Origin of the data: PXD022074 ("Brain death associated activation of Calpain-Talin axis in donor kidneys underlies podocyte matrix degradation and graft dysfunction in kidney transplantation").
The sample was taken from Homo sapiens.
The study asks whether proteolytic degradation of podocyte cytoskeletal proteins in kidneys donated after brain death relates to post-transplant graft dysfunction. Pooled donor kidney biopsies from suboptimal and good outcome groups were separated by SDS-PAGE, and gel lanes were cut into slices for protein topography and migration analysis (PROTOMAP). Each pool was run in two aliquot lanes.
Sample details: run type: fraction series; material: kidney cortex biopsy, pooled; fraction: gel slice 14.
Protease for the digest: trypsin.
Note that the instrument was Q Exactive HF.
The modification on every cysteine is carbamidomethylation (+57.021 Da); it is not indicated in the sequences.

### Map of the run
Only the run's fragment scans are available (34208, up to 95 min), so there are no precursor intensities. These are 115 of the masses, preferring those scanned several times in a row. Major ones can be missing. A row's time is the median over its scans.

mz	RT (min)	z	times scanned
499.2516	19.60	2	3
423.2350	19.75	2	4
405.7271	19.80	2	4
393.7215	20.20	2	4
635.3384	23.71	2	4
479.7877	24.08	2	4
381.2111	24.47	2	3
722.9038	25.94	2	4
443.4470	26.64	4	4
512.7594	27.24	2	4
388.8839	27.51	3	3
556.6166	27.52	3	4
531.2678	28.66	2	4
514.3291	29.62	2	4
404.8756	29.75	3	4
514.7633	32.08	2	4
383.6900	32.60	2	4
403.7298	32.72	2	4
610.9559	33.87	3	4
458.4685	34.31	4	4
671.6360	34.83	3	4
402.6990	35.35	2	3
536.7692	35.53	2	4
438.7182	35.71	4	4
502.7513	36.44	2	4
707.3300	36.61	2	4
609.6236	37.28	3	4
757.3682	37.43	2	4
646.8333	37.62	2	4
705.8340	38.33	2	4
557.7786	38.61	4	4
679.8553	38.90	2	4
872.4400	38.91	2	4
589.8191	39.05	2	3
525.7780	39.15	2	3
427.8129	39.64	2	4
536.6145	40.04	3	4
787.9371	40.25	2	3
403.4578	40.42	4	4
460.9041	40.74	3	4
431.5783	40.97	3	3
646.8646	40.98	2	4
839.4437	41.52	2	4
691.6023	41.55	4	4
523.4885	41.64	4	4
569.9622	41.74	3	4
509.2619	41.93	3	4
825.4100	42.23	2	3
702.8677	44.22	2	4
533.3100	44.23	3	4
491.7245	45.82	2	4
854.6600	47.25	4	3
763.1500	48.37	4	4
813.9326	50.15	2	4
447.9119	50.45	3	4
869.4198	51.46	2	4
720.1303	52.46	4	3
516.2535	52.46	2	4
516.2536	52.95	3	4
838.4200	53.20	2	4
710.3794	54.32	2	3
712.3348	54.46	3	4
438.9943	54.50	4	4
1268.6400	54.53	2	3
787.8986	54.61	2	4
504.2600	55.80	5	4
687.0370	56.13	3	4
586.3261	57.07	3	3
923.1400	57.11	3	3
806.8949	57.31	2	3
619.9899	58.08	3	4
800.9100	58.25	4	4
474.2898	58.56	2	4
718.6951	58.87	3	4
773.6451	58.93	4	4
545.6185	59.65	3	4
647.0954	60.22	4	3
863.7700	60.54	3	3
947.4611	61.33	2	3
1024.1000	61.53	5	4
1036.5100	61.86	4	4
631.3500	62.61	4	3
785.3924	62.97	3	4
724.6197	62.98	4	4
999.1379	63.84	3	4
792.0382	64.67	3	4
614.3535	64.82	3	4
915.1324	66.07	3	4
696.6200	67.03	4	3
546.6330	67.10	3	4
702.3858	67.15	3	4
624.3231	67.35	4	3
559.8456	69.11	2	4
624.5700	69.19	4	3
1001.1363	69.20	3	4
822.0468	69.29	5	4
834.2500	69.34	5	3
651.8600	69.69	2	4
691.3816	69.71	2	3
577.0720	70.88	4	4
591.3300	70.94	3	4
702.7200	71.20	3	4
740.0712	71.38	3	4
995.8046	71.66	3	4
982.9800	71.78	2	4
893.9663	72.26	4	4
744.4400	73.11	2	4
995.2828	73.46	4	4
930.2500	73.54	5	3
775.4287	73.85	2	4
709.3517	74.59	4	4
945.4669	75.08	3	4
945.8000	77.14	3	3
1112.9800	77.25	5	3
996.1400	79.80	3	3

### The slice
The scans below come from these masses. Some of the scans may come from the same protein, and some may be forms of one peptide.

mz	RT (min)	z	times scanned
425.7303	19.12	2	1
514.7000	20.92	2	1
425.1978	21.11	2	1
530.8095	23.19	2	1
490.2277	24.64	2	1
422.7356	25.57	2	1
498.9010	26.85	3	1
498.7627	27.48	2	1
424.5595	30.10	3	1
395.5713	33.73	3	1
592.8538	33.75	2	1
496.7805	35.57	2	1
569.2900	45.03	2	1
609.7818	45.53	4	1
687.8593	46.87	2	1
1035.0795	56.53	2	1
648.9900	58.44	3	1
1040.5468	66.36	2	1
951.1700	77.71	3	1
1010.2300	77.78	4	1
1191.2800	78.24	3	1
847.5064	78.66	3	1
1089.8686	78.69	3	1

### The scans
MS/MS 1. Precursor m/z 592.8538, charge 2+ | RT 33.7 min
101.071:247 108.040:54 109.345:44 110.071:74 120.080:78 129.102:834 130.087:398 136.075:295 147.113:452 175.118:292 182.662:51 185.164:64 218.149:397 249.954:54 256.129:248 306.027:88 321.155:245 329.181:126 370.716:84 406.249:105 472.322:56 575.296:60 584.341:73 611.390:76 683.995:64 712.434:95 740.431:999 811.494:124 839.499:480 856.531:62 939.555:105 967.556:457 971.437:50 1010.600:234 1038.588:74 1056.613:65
Potential peptides: {"VLRLEEVQAK": 0.98}
Peak annotations: [(147.113, "y1"), (218.149, "y2"), (611.390, "b5"), (740.431, "b6"), (370.716, "b6^2"), (839.499, "b7"), (967.556, "b8"), (1038.588, "b9"), (129.102, "y1-18"), (130.087, "y1-17"), (329.181, "y3-17"), (185.164, "a2"), (712.434, "a6"), (939.555, "a8"), (1010.600, "a9"), (584.341, "parent-17^2"), (101.071, "Q immonium")]

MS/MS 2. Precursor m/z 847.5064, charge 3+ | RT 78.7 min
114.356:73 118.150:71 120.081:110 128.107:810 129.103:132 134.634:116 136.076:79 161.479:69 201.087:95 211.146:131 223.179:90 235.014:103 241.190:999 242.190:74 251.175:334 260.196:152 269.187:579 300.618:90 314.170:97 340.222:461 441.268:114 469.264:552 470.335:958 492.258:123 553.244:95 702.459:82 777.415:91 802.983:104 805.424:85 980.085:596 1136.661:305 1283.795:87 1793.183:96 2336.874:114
Potential peptides: {"(ac)-LLAELPASVHALTGVDLSKIPLIK": 0.35}
Peak annotations: [(260.196, "y2"), (470.335, "y4"), (1283.795, "y12"), (802.983, "y15^2"), (980.085, "y19^2"), (1136.661, "y22^2"), (269.187, "b2"), (340.222, "b3"), (469.264, "b4"), (129.103, "y1-18"), (251.175, "b2-18"), (128.107, "a1"), (241.190, "a2"), (441.268, "a4"), (201.087, "int(AE)"), (211.146, "int(LP)"), (314.170, "int(LAE)"), (492.258, "int(PASVH)")]

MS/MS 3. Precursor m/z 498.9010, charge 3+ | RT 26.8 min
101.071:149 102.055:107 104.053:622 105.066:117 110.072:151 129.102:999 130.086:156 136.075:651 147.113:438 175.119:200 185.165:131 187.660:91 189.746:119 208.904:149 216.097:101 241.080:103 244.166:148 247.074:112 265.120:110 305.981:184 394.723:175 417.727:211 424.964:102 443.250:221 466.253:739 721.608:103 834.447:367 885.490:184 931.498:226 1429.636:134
Potential peptides: unassigned

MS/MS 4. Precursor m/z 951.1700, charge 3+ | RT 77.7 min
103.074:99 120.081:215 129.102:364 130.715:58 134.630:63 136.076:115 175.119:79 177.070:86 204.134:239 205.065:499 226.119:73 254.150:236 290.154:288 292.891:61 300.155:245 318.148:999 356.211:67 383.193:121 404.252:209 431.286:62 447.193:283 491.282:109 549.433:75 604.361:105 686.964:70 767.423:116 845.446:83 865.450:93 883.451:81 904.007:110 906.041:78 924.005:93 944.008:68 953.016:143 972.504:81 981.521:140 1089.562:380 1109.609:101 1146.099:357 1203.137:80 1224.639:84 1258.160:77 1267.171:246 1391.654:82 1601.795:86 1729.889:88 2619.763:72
Potential peptides: {"M(ox)GIEILSFTIKDVYDKVDYLSSLGK isolated at M+1": 0.99}
Peak annotations: [(204.134, "y2"), (404.252, "y4"), (491.282, "y5"), (604.361, "y6"), (767.423, "y7"), (981.521, "y9"), (1109.609, "y10"), (1224.639, "y11"), (1601.795, "y14"), (1729.889, "y15"), (865.450, "y15^2"), (972.504, "y17^2"), (1089.562, "y19^2"), (1146.099, "y20^2"), (1267.171, "y22^2"), (205.065, "b2"), (318.148, "b3"), (447.193, "b4"), (129.102, "y1-18"), (1258.160, "y22-18^2"), (254.150, "b3-64"), (383.193, "b4-64"), (177.070, "a2"), (290.154, "a3"), (300.155, "int(GIE)"), (120.081, "F immonium"), (136.076, "Y immonium")]

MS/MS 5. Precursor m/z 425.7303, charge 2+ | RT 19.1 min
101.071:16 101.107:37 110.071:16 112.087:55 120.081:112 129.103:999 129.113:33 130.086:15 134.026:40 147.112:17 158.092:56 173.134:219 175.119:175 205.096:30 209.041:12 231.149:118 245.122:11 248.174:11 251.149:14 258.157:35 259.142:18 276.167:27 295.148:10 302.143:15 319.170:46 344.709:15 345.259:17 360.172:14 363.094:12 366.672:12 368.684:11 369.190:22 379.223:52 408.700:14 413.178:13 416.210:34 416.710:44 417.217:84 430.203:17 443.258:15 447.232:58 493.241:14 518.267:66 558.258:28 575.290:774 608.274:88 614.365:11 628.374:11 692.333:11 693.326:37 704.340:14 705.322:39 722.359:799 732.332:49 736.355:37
Potential peptides: {"KFGAQGSR": 0.99}
Peak annotations: [(175.119, "y1"), (319.170, "y3"), (447.232, "y4"), (518.267, "y5"), (575.290, "y6"), (722.359, "y7"), (158.092, "y1-17"), (245.122, "y2-17"), (302.143, "y3-17"), (430.203, "y4-17"), (558.258, "y6-17"), (259.142, "b2-17"), (101.107, "a1"), (248.174, "a2"), (417.217, "parent-17^2"), (205.096, "int(FG)"), (101.071, "Q immonium"), (112.087, "R-17 immonium"), (120.081, "F immonium"), (129.113, "R immonium")]

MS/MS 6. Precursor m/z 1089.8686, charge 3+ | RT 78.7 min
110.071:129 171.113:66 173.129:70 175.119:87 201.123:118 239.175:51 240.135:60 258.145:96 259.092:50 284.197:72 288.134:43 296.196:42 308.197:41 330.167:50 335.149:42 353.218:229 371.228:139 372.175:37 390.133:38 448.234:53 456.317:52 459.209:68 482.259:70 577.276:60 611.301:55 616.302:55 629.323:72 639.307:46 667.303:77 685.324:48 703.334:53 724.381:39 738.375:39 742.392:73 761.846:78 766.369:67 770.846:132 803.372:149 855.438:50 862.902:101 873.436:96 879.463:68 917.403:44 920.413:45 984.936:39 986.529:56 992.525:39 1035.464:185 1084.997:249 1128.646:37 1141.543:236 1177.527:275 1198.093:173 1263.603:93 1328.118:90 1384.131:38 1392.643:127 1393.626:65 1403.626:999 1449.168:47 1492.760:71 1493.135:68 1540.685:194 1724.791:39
Potential peptides: {"LGISLEEMLLVTEDALHPEPYNPEEICR": 0.99}
Peak annotations: [(175.119, "y1"), (335.149, "y2"), (448.234, "y3"), (577.276, "y4"), (803.372, "y6"), (917.403, "y7"), (459.209, "y7^2"), (1177.527, "y9"), (1403.626, "y11"), (1540.685, "y12"), (770.846, "y12^2"), (1724.791, "y14"), (862.902, "y14^2"), (920.413, "y15^2"), (984.936, "y16^2"), (1035.464, "y17^2"), (1084.997, "y18^2"), (1141.543, "y19^2"), (1198.093, "y20^2"), (1263.603, "y21^2"), (1328.118, "y22^2"), (1392.643, "y23^2"), (1449.168, "y24^2"), (171.113, "b2"), (284.197, "b3"), (371.228, "b4"), (742.392, "b7"), (873.436, "b8"), (986.529, "b9"), (761.846, "y12-18^2"), (1384.131, "y23-17^2"), (353.218, "b4-18"), (724.381, "b7-18"), (855.438, "b8-18"), (173.129, "int(IS-28)"), (201.123, "int(IS)"), (240.135, "int(GIS-18)"), (258.145, "int(GIS)"), (259.092, "int(EE)"), (330.167, "int(SLE)"), (372.175, "int(LEE)"), (390.133, "int(EEM)"), (110.071, "H immonium")]

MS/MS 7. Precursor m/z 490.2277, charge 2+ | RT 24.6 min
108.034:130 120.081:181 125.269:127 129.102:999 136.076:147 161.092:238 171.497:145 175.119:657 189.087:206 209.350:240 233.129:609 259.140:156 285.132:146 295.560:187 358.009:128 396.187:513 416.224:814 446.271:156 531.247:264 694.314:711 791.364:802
Potential peptides: {"TSPYDSGPR": 0.99}
Peak annotations: [(175.119, "y1"), (416.224, "y4"), (531.247, "y5"), (694.314, "y6"), (791.364, "y7"), (396.187, "y7^2"), (189.087, "b2"), (161.092, "a2"), (136.076, "Y immonium")]

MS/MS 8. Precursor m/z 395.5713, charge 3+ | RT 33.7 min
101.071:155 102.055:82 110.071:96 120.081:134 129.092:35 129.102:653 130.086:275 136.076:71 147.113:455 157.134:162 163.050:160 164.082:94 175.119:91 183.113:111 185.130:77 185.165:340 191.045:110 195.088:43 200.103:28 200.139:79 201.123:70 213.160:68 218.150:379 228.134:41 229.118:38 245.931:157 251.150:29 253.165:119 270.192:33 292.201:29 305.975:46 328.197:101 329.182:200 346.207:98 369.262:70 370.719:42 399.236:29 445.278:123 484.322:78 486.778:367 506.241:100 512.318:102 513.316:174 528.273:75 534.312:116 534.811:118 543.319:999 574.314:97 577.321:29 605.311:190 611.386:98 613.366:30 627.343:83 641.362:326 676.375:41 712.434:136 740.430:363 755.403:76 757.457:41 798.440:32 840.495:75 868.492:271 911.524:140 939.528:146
Same neutral mass as scan 1, in a different charge state and at about the same time. The peaks in common include that scan's b5, b6, b6^2, y1 and y2.
Potential peptides: {"VLRLEEVQAK": 0.99}
Peak annotations: [(147.113, "y1"), (218.150, "y2"), (346.207, "y3"), (445.278, "y4"), (574.314, "y5"), (486.778, "y8^2"), (543.319, "y9^2"), (213.160, "b2"), (369.262, "b3"), (611.386, "b5"), (740.430, "b6"), (370.719, "b6^2"), (129.102, "y1-18"), (130.086, "y1-17"), (200.139, "y2-18"), (201.123, "y2-17"), (328.197, "y3-18"), (329.182, "y3-17"), (798.440, "y7-18"), (534.312, "y9-18^2"), (534.811, "y9-17^2"), (185.165, "a2"), (712.434, "a6"), (200.103, "int(QA)"), (228.134, "int(VQ)"), (229.118, "int(EV)"), (270.192, "int(LR)"), (399.236, "int(RLE)"), (512.318, "int(LRLE)"), (101.071, "Q immonium"), (102.055, "E immonium")]

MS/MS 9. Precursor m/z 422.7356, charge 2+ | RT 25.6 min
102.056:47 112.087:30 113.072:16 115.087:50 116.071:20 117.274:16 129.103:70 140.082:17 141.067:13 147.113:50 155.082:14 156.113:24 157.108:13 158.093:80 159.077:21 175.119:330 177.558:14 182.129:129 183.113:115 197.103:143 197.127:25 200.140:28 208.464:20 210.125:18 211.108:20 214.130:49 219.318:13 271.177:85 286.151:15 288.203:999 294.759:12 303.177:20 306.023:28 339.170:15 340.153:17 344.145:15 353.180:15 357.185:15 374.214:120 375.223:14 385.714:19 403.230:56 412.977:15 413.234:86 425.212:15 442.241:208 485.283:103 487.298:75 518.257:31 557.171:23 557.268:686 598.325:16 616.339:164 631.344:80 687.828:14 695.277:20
Potential peptides: {"GRIDDLR": 0.98}
Peak annotations: [(175.119, "y1"), (288.203, "y2"), (403.230, "y3"), (518.257, "y4"), (631.344, "y5"), (214.130, "b2"), (442.241, "b4"), (557.268, "b5"), (157.108, "y1-18"), (158.093, "y1-17"), (271.177, "y2-17"), (385.714, "y6-17^2"), (197.103, "b2-17"), (425.212, "b4-17"), (344.145, "int(IDD)"), (112.087, "R-17 immonium")]

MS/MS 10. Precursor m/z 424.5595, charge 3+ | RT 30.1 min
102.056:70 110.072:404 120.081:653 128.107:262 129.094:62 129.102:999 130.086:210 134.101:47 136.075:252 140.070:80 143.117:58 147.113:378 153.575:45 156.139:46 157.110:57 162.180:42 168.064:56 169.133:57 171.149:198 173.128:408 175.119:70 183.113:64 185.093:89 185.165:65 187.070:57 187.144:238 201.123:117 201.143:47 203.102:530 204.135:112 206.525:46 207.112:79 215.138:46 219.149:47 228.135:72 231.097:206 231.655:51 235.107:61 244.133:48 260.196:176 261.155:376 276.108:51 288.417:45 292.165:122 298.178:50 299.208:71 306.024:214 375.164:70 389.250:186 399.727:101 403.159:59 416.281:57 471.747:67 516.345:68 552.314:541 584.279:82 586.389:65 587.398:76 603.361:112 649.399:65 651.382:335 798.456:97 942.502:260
Potential peptides: {"VTEGSFVYKGGK": 0.99}
Peak annotations: [(147.113, "y1"), (204.135, "y2"), (261.155, "y3"), (389.250, "y4"), (552.314, "y5"), (651.382, "y6"), (798.456, "y7"), (399.727, "y7^2"), (942.502, "y9"), (471.747, "y9^2"), (201.123, "b2"), (129.102, "y1-18"), (130.086, "y1-17"), (244.133, "y3-17"), (183.113, "b2-18"), (173.128, "a2"), (187.070, "int(EG)"), (203.102, "int(TE-28)"), (207.112, "int(SF-28)"), (231.097, "int(TE)"), (235.107, "int(SF)"), (292.165, "int(YK)"), (102.056, "E immonium"), (120.081, "F immonium"), (136.075, "Y immonium")]

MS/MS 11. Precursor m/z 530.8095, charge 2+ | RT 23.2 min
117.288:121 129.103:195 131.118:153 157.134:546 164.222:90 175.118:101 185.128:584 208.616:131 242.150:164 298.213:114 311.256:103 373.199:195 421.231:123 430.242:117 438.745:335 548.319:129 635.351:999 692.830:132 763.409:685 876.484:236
Potential peptides: {"ALLQSSASRK": 0.90}
Peak annotations: [(548.319, "y5"), (635.351, "y6"), (763.409, "y7"), (876.484, "y8"), (438.745, "y8^2"), (185.128, "b2"), (298.213, "b3"), (129.103, "y1-18"), (373.199, "y7-18^2"), (430.242, "y8-17^2"), (157.134, "a2"), (242.150, "int(LQ)")]

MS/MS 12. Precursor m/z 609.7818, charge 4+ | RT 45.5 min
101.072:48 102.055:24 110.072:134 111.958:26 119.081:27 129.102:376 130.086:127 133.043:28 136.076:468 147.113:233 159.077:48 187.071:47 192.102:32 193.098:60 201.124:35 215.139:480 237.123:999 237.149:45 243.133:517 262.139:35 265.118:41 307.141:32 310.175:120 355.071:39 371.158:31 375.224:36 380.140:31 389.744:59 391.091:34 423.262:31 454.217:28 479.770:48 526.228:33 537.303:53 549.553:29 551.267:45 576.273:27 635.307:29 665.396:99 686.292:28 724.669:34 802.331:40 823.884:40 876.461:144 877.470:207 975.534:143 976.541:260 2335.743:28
Potential peptides: {"TYDATTHFETTCDDIKNIYK": 0.99}
Peak annotations: [(147.113, "y1"), (310.175, "y2"), (423.262, "y3"), (537.303, "y4"), (665.396, "y5"), (389.744, "y6^2"), (635.307, "y10^2"), (823.884, "y13^2"), (724.669, "y18^3"), (265.118, "b2"), (380.140, "b3"), (129.102, "y1-18"), (130.086, "y1-17"), (576.273, "y9-17^2"), (237.123, "a2"), (159.077, "int(DA-28)"), (187.071, "int(DA)"), (391.091, "int(CDD)"), (102.055, "E immonium"), (110.072, "H immonium"), (133.043, "C(cam) immonium"), (136.076, "Y immonium")]

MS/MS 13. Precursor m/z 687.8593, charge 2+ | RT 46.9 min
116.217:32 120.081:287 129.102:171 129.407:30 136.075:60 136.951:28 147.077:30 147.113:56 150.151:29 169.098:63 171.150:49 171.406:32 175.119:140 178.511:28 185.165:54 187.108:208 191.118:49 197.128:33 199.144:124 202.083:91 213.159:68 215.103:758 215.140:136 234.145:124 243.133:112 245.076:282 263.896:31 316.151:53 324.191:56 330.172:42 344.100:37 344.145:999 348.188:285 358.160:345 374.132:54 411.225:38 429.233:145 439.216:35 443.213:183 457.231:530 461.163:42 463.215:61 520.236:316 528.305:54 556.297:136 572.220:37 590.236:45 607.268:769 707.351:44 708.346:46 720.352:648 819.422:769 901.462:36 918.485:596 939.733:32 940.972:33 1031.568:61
Potential peptides: {"VDEIVVLSGDNSK": 0.99}
Peak annotations: [(147.113, "y1"), (234.145, "y2"), (348.188, "y3"), (463.215, "y4"), (520.236, "y5"), (607.268, "y6"), (720.352, "y7"), (819.422, "y8"), (918.485, "y9"), (1031.568, "y10"), (215.103, "b2"), (344.145, "b3"), (457.231, "b4"), (556.297, "b5"), (129.102, "y1-18"), (590.236, "y6-17"), (901.462, "y9-17"), (439.216, "b4-18"), (187.108, "a2"), (316.151, "a3"), (429.233, "a4"), (528.305, "a5"), (171.150, "int(VV-28)"), (185.165, "int(IV-28)"), (199.144, "int(VV)"), (202.083, "int(NS)"), (213.159, "int(IV)"), (215.140, "int(EI-28)"), (243.133, "int(EI)"), (245.076, "int(DE)"), (358.160, "int(DEI)"), (374.132, "int(SGDN)")]

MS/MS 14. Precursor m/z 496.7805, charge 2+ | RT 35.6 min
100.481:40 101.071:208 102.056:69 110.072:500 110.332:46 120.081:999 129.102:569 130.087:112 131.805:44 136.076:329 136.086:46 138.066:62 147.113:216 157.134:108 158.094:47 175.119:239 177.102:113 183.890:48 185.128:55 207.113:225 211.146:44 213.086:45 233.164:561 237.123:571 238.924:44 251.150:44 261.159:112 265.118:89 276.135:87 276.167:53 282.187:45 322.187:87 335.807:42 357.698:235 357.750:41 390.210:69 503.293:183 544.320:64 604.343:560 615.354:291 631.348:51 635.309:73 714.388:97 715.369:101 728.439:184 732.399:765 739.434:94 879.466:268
Potential peptides: {"IFQTLNRT": 0.99}
Peak annotations: [(276.167, "y2"), (390.210, "y3"), (503.293, "y4"), (604.343, "y5"), (732.399, "y6"), (879.466, "y7"), (261.159, "b2"), (102.056, "y1-18"), (714.388, "y6-18"), (715.369, "y6-17"), (357.698, "y6-18^2"), (233.164, "a2"), (276.135, "int(FQ)"), (101.071, "Q immonium"), (120.081, "F immonium")]

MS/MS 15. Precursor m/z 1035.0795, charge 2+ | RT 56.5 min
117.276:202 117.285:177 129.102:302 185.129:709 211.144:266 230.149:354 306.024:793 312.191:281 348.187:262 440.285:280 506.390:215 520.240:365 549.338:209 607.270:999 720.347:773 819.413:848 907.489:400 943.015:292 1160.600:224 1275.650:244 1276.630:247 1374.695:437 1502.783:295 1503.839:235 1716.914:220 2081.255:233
Compared with scan 13, the neutral mass is about 694.44 Da heavier. Recurring here: that scan's y3, y5, y6, y7 and y8.
Potential peptides: {"IAAPLTKVDEIVVLSGDNSK": 0.99}
Peak annotations: [(348.187, "y3"), (520.240, "y5"), (607.270, "y6"), (720.347, "y7"), (819.413, "y8"), (1160.600, "y11"), (1275.650, "y12"), (1374.695, "y13"), (1502.783, "y14"), (1716.914, "y16"), (907.489, "y17^2"), (943.015, "y18^2"), (185.129, "b2"), (129.102, "y1-18"), (549.338, "b6-18"), (211.144, "int(PL)"), (230.149, "int(TK)"), (312.191, "int(PLT)"), (440.285, "int(PLTK)")]

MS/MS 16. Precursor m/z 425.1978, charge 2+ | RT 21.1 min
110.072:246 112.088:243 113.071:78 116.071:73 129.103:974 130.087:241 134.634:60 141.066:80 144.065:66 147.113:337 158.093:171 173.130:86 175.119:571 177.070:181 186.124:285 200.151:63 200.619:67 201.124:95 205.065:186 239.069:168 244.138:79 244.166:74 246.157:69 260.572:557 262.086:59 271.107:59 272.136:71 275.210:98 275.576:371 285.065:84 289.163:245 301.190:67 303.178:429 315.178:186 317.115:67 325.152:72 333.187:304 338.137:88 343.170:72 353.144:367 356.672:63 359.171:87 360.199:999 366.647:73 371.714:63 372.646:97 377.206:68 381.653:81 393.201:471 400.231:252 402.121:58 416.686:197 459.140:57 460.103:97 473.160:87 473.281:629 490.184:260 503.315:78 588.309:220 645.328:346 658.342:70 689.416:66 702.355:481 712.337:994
Potential peptides: {"M(ox)GGDIANR": 0.99}
Peak annotations: [(175.119, "y1"), (289.163, "y2"), (360.199, "y3"), (473.281, "y4"), (588.309, "y5"), (645.328, "y6"), (702.355, "y7"), (205.065, "b2"), (262.086, "b3"), (158.093, "y1-17"), (272.136, "y2-17"), (343.170, "y3-17"), (141.066, "b2-64"), (177.070, "a2"), (393.201, "parent-64^2"), (416.686, "parent-17^2"), (112.088, "R-17 immonium")]

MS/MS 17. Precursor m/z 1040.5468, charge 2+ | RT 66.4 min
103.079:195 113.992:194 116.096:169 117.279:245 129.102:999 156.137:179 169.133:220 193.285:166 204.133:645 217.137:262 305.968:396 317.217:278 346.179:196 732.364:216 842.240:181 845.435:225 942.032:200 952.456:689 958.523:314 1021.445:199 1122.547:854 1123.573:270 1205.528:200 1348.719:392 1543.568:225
Potential peptides: {"IMTEKELLAVACEQFLGK": 0.90}
Peak annotations: [(204.133, "y2"), (317.217, "y3"), (952.456, "y8"), (1122.547, "y10"), (1348.719, "y12"), (346.179, "b3"), (732.364, "b6"), (845.435, "b7"), (958.523, "b8"), (129.102, "y1-18"), (217.137, "a2")]

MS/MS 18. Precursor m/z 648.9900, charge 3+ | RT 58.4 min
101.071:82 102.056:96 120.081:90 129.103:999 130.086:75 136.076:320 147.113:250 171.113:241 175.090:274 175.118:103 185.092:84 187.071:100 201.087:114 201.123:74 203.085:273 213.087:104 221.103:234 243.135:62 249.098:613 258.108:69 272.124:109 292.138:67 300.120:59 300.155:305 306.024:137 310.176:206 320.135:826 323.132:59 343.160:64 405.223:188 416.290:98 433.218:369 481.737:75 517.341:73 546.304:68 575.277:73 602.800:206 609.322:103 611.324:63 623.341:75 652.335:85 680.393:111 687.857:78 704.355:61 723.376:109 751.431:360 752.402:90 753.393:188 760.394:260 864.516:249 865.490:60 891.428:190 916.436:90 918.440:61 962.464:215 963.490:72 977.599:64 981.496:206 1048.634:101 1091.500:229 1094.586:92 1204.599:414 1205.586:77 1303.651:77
Potential peptides: {"IGEAEAAVIEAMGKAEAER": 0.90}
Peak annotations: [(175.118, "y1"), (575.277, "y5"), (760.394, "y7"), (891.428, "y8"), (962.464, "y9"), (481.737, "y9^2"), (1091.500, "y10"), (1204.599, "y11"), (602.800, "y11^2"), (1303.651, "y12"), (652.335, "y12^2"), (687.857, "y13^2"), (723.376, "y14^2"), (916.436, "y18^2"), (171.113, "b2"), (300.155, "b3"), (258.108, "int(GEA)"), (272.124, "int(AEA)"), (343.160, "int(AEAA)"), (102.056, "E immonium")]

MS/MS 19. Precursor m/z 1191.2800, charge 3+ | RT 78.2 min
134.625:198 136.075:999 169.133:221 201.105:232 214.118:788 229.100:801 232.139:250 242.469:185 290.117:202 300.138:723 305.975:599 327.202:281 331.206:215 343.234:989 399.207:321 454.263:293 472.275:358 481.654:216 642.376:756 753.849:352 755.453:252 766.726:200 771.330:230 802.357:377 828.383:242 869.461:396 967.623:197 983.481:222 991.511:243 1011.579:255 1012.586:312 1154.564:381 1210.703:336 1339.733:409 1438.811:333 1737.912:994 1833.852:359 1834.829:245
Potential peptides: {"VNIIGEHIDYCGYSVLPMAVEQDVLIAVEPVK isolated at M+1": 0.90}
Peak annotations: [(343.234, "y3"), (472.275, "y4"), (642.376, "y6"), (755.453, "y7"), (967.623, "y9"), (1210.703, "y11"), (1339.733, "y12"), (1438.811, "y13"), (1737.912, "y16"), (869.461, "y16^2"), (214.118, "b2"), (327.202, "b3"), (991.511, "b9"), (1154.564, "b10"), (1833.852, "b16"), (454.263, "y4-18"), (802.357, "b14-18^2"), (201.105, "int(PM-28)"), (229.100, "int(PM)"), (136.075, "Y immonium")]

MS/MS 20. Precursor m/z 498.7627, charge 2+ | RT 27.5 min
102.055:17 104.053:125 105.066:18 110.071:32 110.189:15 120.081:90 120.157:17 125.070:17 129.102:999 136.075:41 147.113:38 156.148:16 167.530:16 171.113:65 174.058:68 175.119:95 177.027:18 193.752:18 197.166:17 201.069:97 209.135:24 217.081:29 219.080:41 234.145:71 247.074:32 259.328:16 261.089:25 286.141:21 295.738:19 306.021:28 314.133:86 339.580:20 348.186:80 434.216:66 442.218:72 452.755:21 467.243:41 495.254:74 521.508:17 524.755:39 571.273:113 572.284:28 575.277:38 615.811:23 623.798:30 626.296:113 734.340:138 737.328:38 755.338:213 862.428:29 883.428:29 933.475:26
Potential peptides: {"LKEMFNSK": 0.99}
Peak annotations: [(147.113, "y1"), (234.145, "y2"), (348.186, "y3"), (495.254, "y4"), (626.296, "y5"), (755.338, "y6"), (883.428, "y7"), (442.218, "y7^2"), (129.102, "y1-18"), (737.328, "y6-18"), (102.055, "E immonium"), (104.053, "M immonium"), (120.081, "F immonium")]
Likely also present: MDPTDAKYHMQR (3+, m/z 498.23): y1 175.119, b2 247.074, y3 434.216, y4 571.273, y5 734.340, y6 862.428, y7 933.475

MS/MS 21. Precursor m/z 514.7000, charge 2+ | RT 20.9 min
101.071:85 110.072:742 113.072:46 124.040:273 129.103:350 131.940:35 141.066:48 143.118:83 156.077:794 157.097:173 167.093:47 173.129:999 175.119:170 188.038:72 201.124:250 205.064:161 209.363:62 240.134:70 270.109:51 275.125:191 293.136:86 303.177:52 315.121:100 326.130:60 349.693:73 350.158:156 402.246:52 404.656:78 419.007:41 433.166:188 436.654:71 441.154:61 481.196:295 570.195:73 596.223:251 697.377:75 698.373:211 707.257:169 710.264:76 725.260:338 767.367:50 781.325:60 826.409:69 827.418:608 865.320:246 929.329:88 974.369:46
Potential peptides: {"VGM(ox)EDMGHH": 0.99}
Peak annotations: [(156.077, "y1"), (293.136, "y2"), (350.158, "y3"), (481.196, "y4"), (596.223, "y5"), (725.260, "y6"), (436.654, "y7^2"), (929.329, "y8"), (157.097, "b2"), (275.125, "y2-18"), (707.257, "y6-18"), (404.656, "y7-64^2"), (865.320, "y8-64"), (240.134, "b3-64"), (129.103, "a2"), (205.064, "int(GM(ox))"), (326.130, "int(MGH)"), (441.154, "int(DMGH)"), (110.072, "H immonium")]

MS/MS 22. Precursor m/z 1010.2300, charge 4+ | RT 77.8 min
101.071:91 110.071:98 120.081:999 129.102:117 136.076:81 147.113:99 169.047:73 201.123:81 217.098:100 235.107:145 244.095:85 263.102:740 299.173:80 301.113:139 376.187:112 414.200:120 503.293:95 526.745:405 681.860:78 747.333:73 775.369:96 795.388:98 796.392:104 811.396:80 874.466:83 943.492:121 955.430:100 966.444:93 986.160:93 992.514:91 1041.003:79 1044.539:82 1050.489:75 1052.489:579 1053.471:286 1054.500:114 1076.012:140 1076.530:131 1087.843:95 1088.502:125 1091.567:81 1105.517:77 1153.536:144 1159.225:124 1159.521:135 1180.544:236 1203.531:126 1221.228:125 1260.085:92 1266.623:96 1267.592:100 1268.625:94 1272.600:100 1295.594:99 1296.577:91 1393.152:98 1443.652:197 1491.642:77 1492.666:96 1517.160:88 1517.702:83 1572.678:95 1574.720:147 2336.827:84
Potential peptides: {"FDLGQDVIDFTGHALALYRTDDYLDQPCYETINR isolated at M+3": 0.80, "FDLGQDVIDFTGHALALYRTDDYLDQ(deam)PCYETINR isolated at M+2": 0.05}
A deamidated peptide is hard to tell from a heavier isotope of the unmodified one.
Peak annotations, assuming the first: [(503.293, "y4"), (795.388, "y6"), (955.430, "y7"), (1052.489, "y8"), (526.745, "y8^2"), (1180.544, "y9"), (1260.085, "y20^2"), (1295.594, "y21^2"), (263.102, "b2"), (376.187, "b3"), (775.369, "b7"), (1159.521, "y18-17^2"), (235.107, "a2"), (244.095, "int(QD)"), (299.173, "int(LGQ)"), (301.113, "int(GQD)"), (414.200, "int(DLGQ)"), (101.071, "Q immonium"), (110.071, "H immonium"), (120.081, "F immonium"), (136.076, "Y immonium"), (796.392, "y6+i")]

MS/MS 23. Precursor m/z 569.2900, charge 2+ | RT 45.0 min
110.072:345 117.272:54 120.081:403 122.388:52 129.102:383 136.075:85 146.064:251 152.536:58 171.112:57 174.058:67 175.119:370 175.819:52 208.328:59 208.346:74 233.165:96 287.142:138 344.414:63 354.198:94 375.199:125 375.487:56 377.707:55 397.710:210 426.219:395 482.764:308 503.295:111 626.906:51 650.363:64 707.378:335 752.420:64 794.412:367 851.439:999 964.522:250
Potential peptides: {"(ac)-MLGSGFKAER": 0.99}
Peak annotations: [(175.119, "y1"), (375.199, "y3"), (503.295, "y4"), (650.363, "y5"), (707.378, "y6"), (354.198, "y6^2"), (794.412, "y7"), (397.710, "y7^2"), (851.439, "y8"), (426.219, "y8^2"), (964.522, "y9"), (482.764, "y9^2"), (174.058, "b1"), (287.142, "b2"), (146.064, "a1"), (171.112, "int(LG)"), (120.081, "F immonium")]

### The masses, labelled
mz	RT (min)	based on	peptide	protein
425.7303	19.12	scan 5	KFGAQGSR	GALK2
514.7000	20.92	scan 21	VGM(ox)EDMGHH	TINAGL1
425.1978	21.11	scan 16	M(ox)GGDIANR	PA2G4
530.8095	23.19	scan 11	ALLQSSASRK	PA2G4
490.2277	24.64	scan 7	TSPYDSGPR	FAM20B
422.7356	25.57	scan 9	GRIDDLR	MRPS30 (or a close relative)
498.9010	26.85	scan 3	unknown	-
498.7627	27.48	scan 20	LKEMFNSK	GALK2
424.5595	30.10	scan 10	VTEGSFVYKGGK	GDI2
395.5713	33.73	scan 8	VLRLEEVQAK	GALK2
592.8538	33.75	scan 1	VLRLEEVQAK	GALK2
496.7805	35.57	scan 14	IFQTLNRT	UBAC1
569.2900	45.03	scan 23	(ac)-MLGSGFKAER	IST1
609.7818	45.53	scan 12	TYDATTHFETTCDDIKNIYK	GDI2
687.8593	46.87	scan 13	VDEIVVLSGDNSK	FLOT2
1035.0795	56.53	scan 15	IAAPLTKVDEIVVLSGDNSK	FLOT2
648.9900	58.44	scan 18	IGEAEAAVIEAMGKAEAER	FLOT2
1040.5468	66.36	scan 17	IMTEKELLAVACEQFLGK	FLOT2
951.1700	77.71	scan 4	M(ox)GIEILSFTIKDVYDKVDYLSSLGK isolated at M+1	FLOT2
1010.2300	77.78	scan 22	FDLGQDVIDFTGHALALYRTDDYLDQPCYETINR isolated at M+3 (uncertain)	GDI2
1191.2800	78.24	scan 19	VNIIGEHIDYCGYSVLPMAVEQDVLIAVEPVK isolated at M+1	GALK2
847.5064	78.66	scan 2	(ac)-LLAELPASVHALTGVDLSKIPLIK (only a guess)	FLOT2, if the peptide is right
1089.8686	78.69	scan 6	LGISLEEMLLVTEDALHPEPYNPEEICR	GALK2

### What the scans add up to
- Scans 1, 5, 6, 8, 19 and 20: 5 peptides of N-acetylgalactosamine kinase (GALK2, Q01415). These scans cover residues 22-29, 44-75, 265-302 and 391-398 of its 458 residues.
- Scans 4, 13, 15, 17 and 18: 5 peptides of Flotillin-2 (FLOT2, Q14254). These scans cover residues 77-94, 145-169, 322-340 and 371-390 of its 428 residues. Scan 2 may belong here too.
- Scans 10, 12 and 22: 3 peptides of Rab GDP dissociation inhibitor beta (GDI2, P50395). These scans cover residues 104-115, 175-208 and 403-422 of its 445 residues.
- Scans 11 and 16: 2 peptides of Proliferation-associated protein 2G4 (PA2G4, Q9UQ80). These scans cover residues 23-30 and 356-365 of its 394 residues.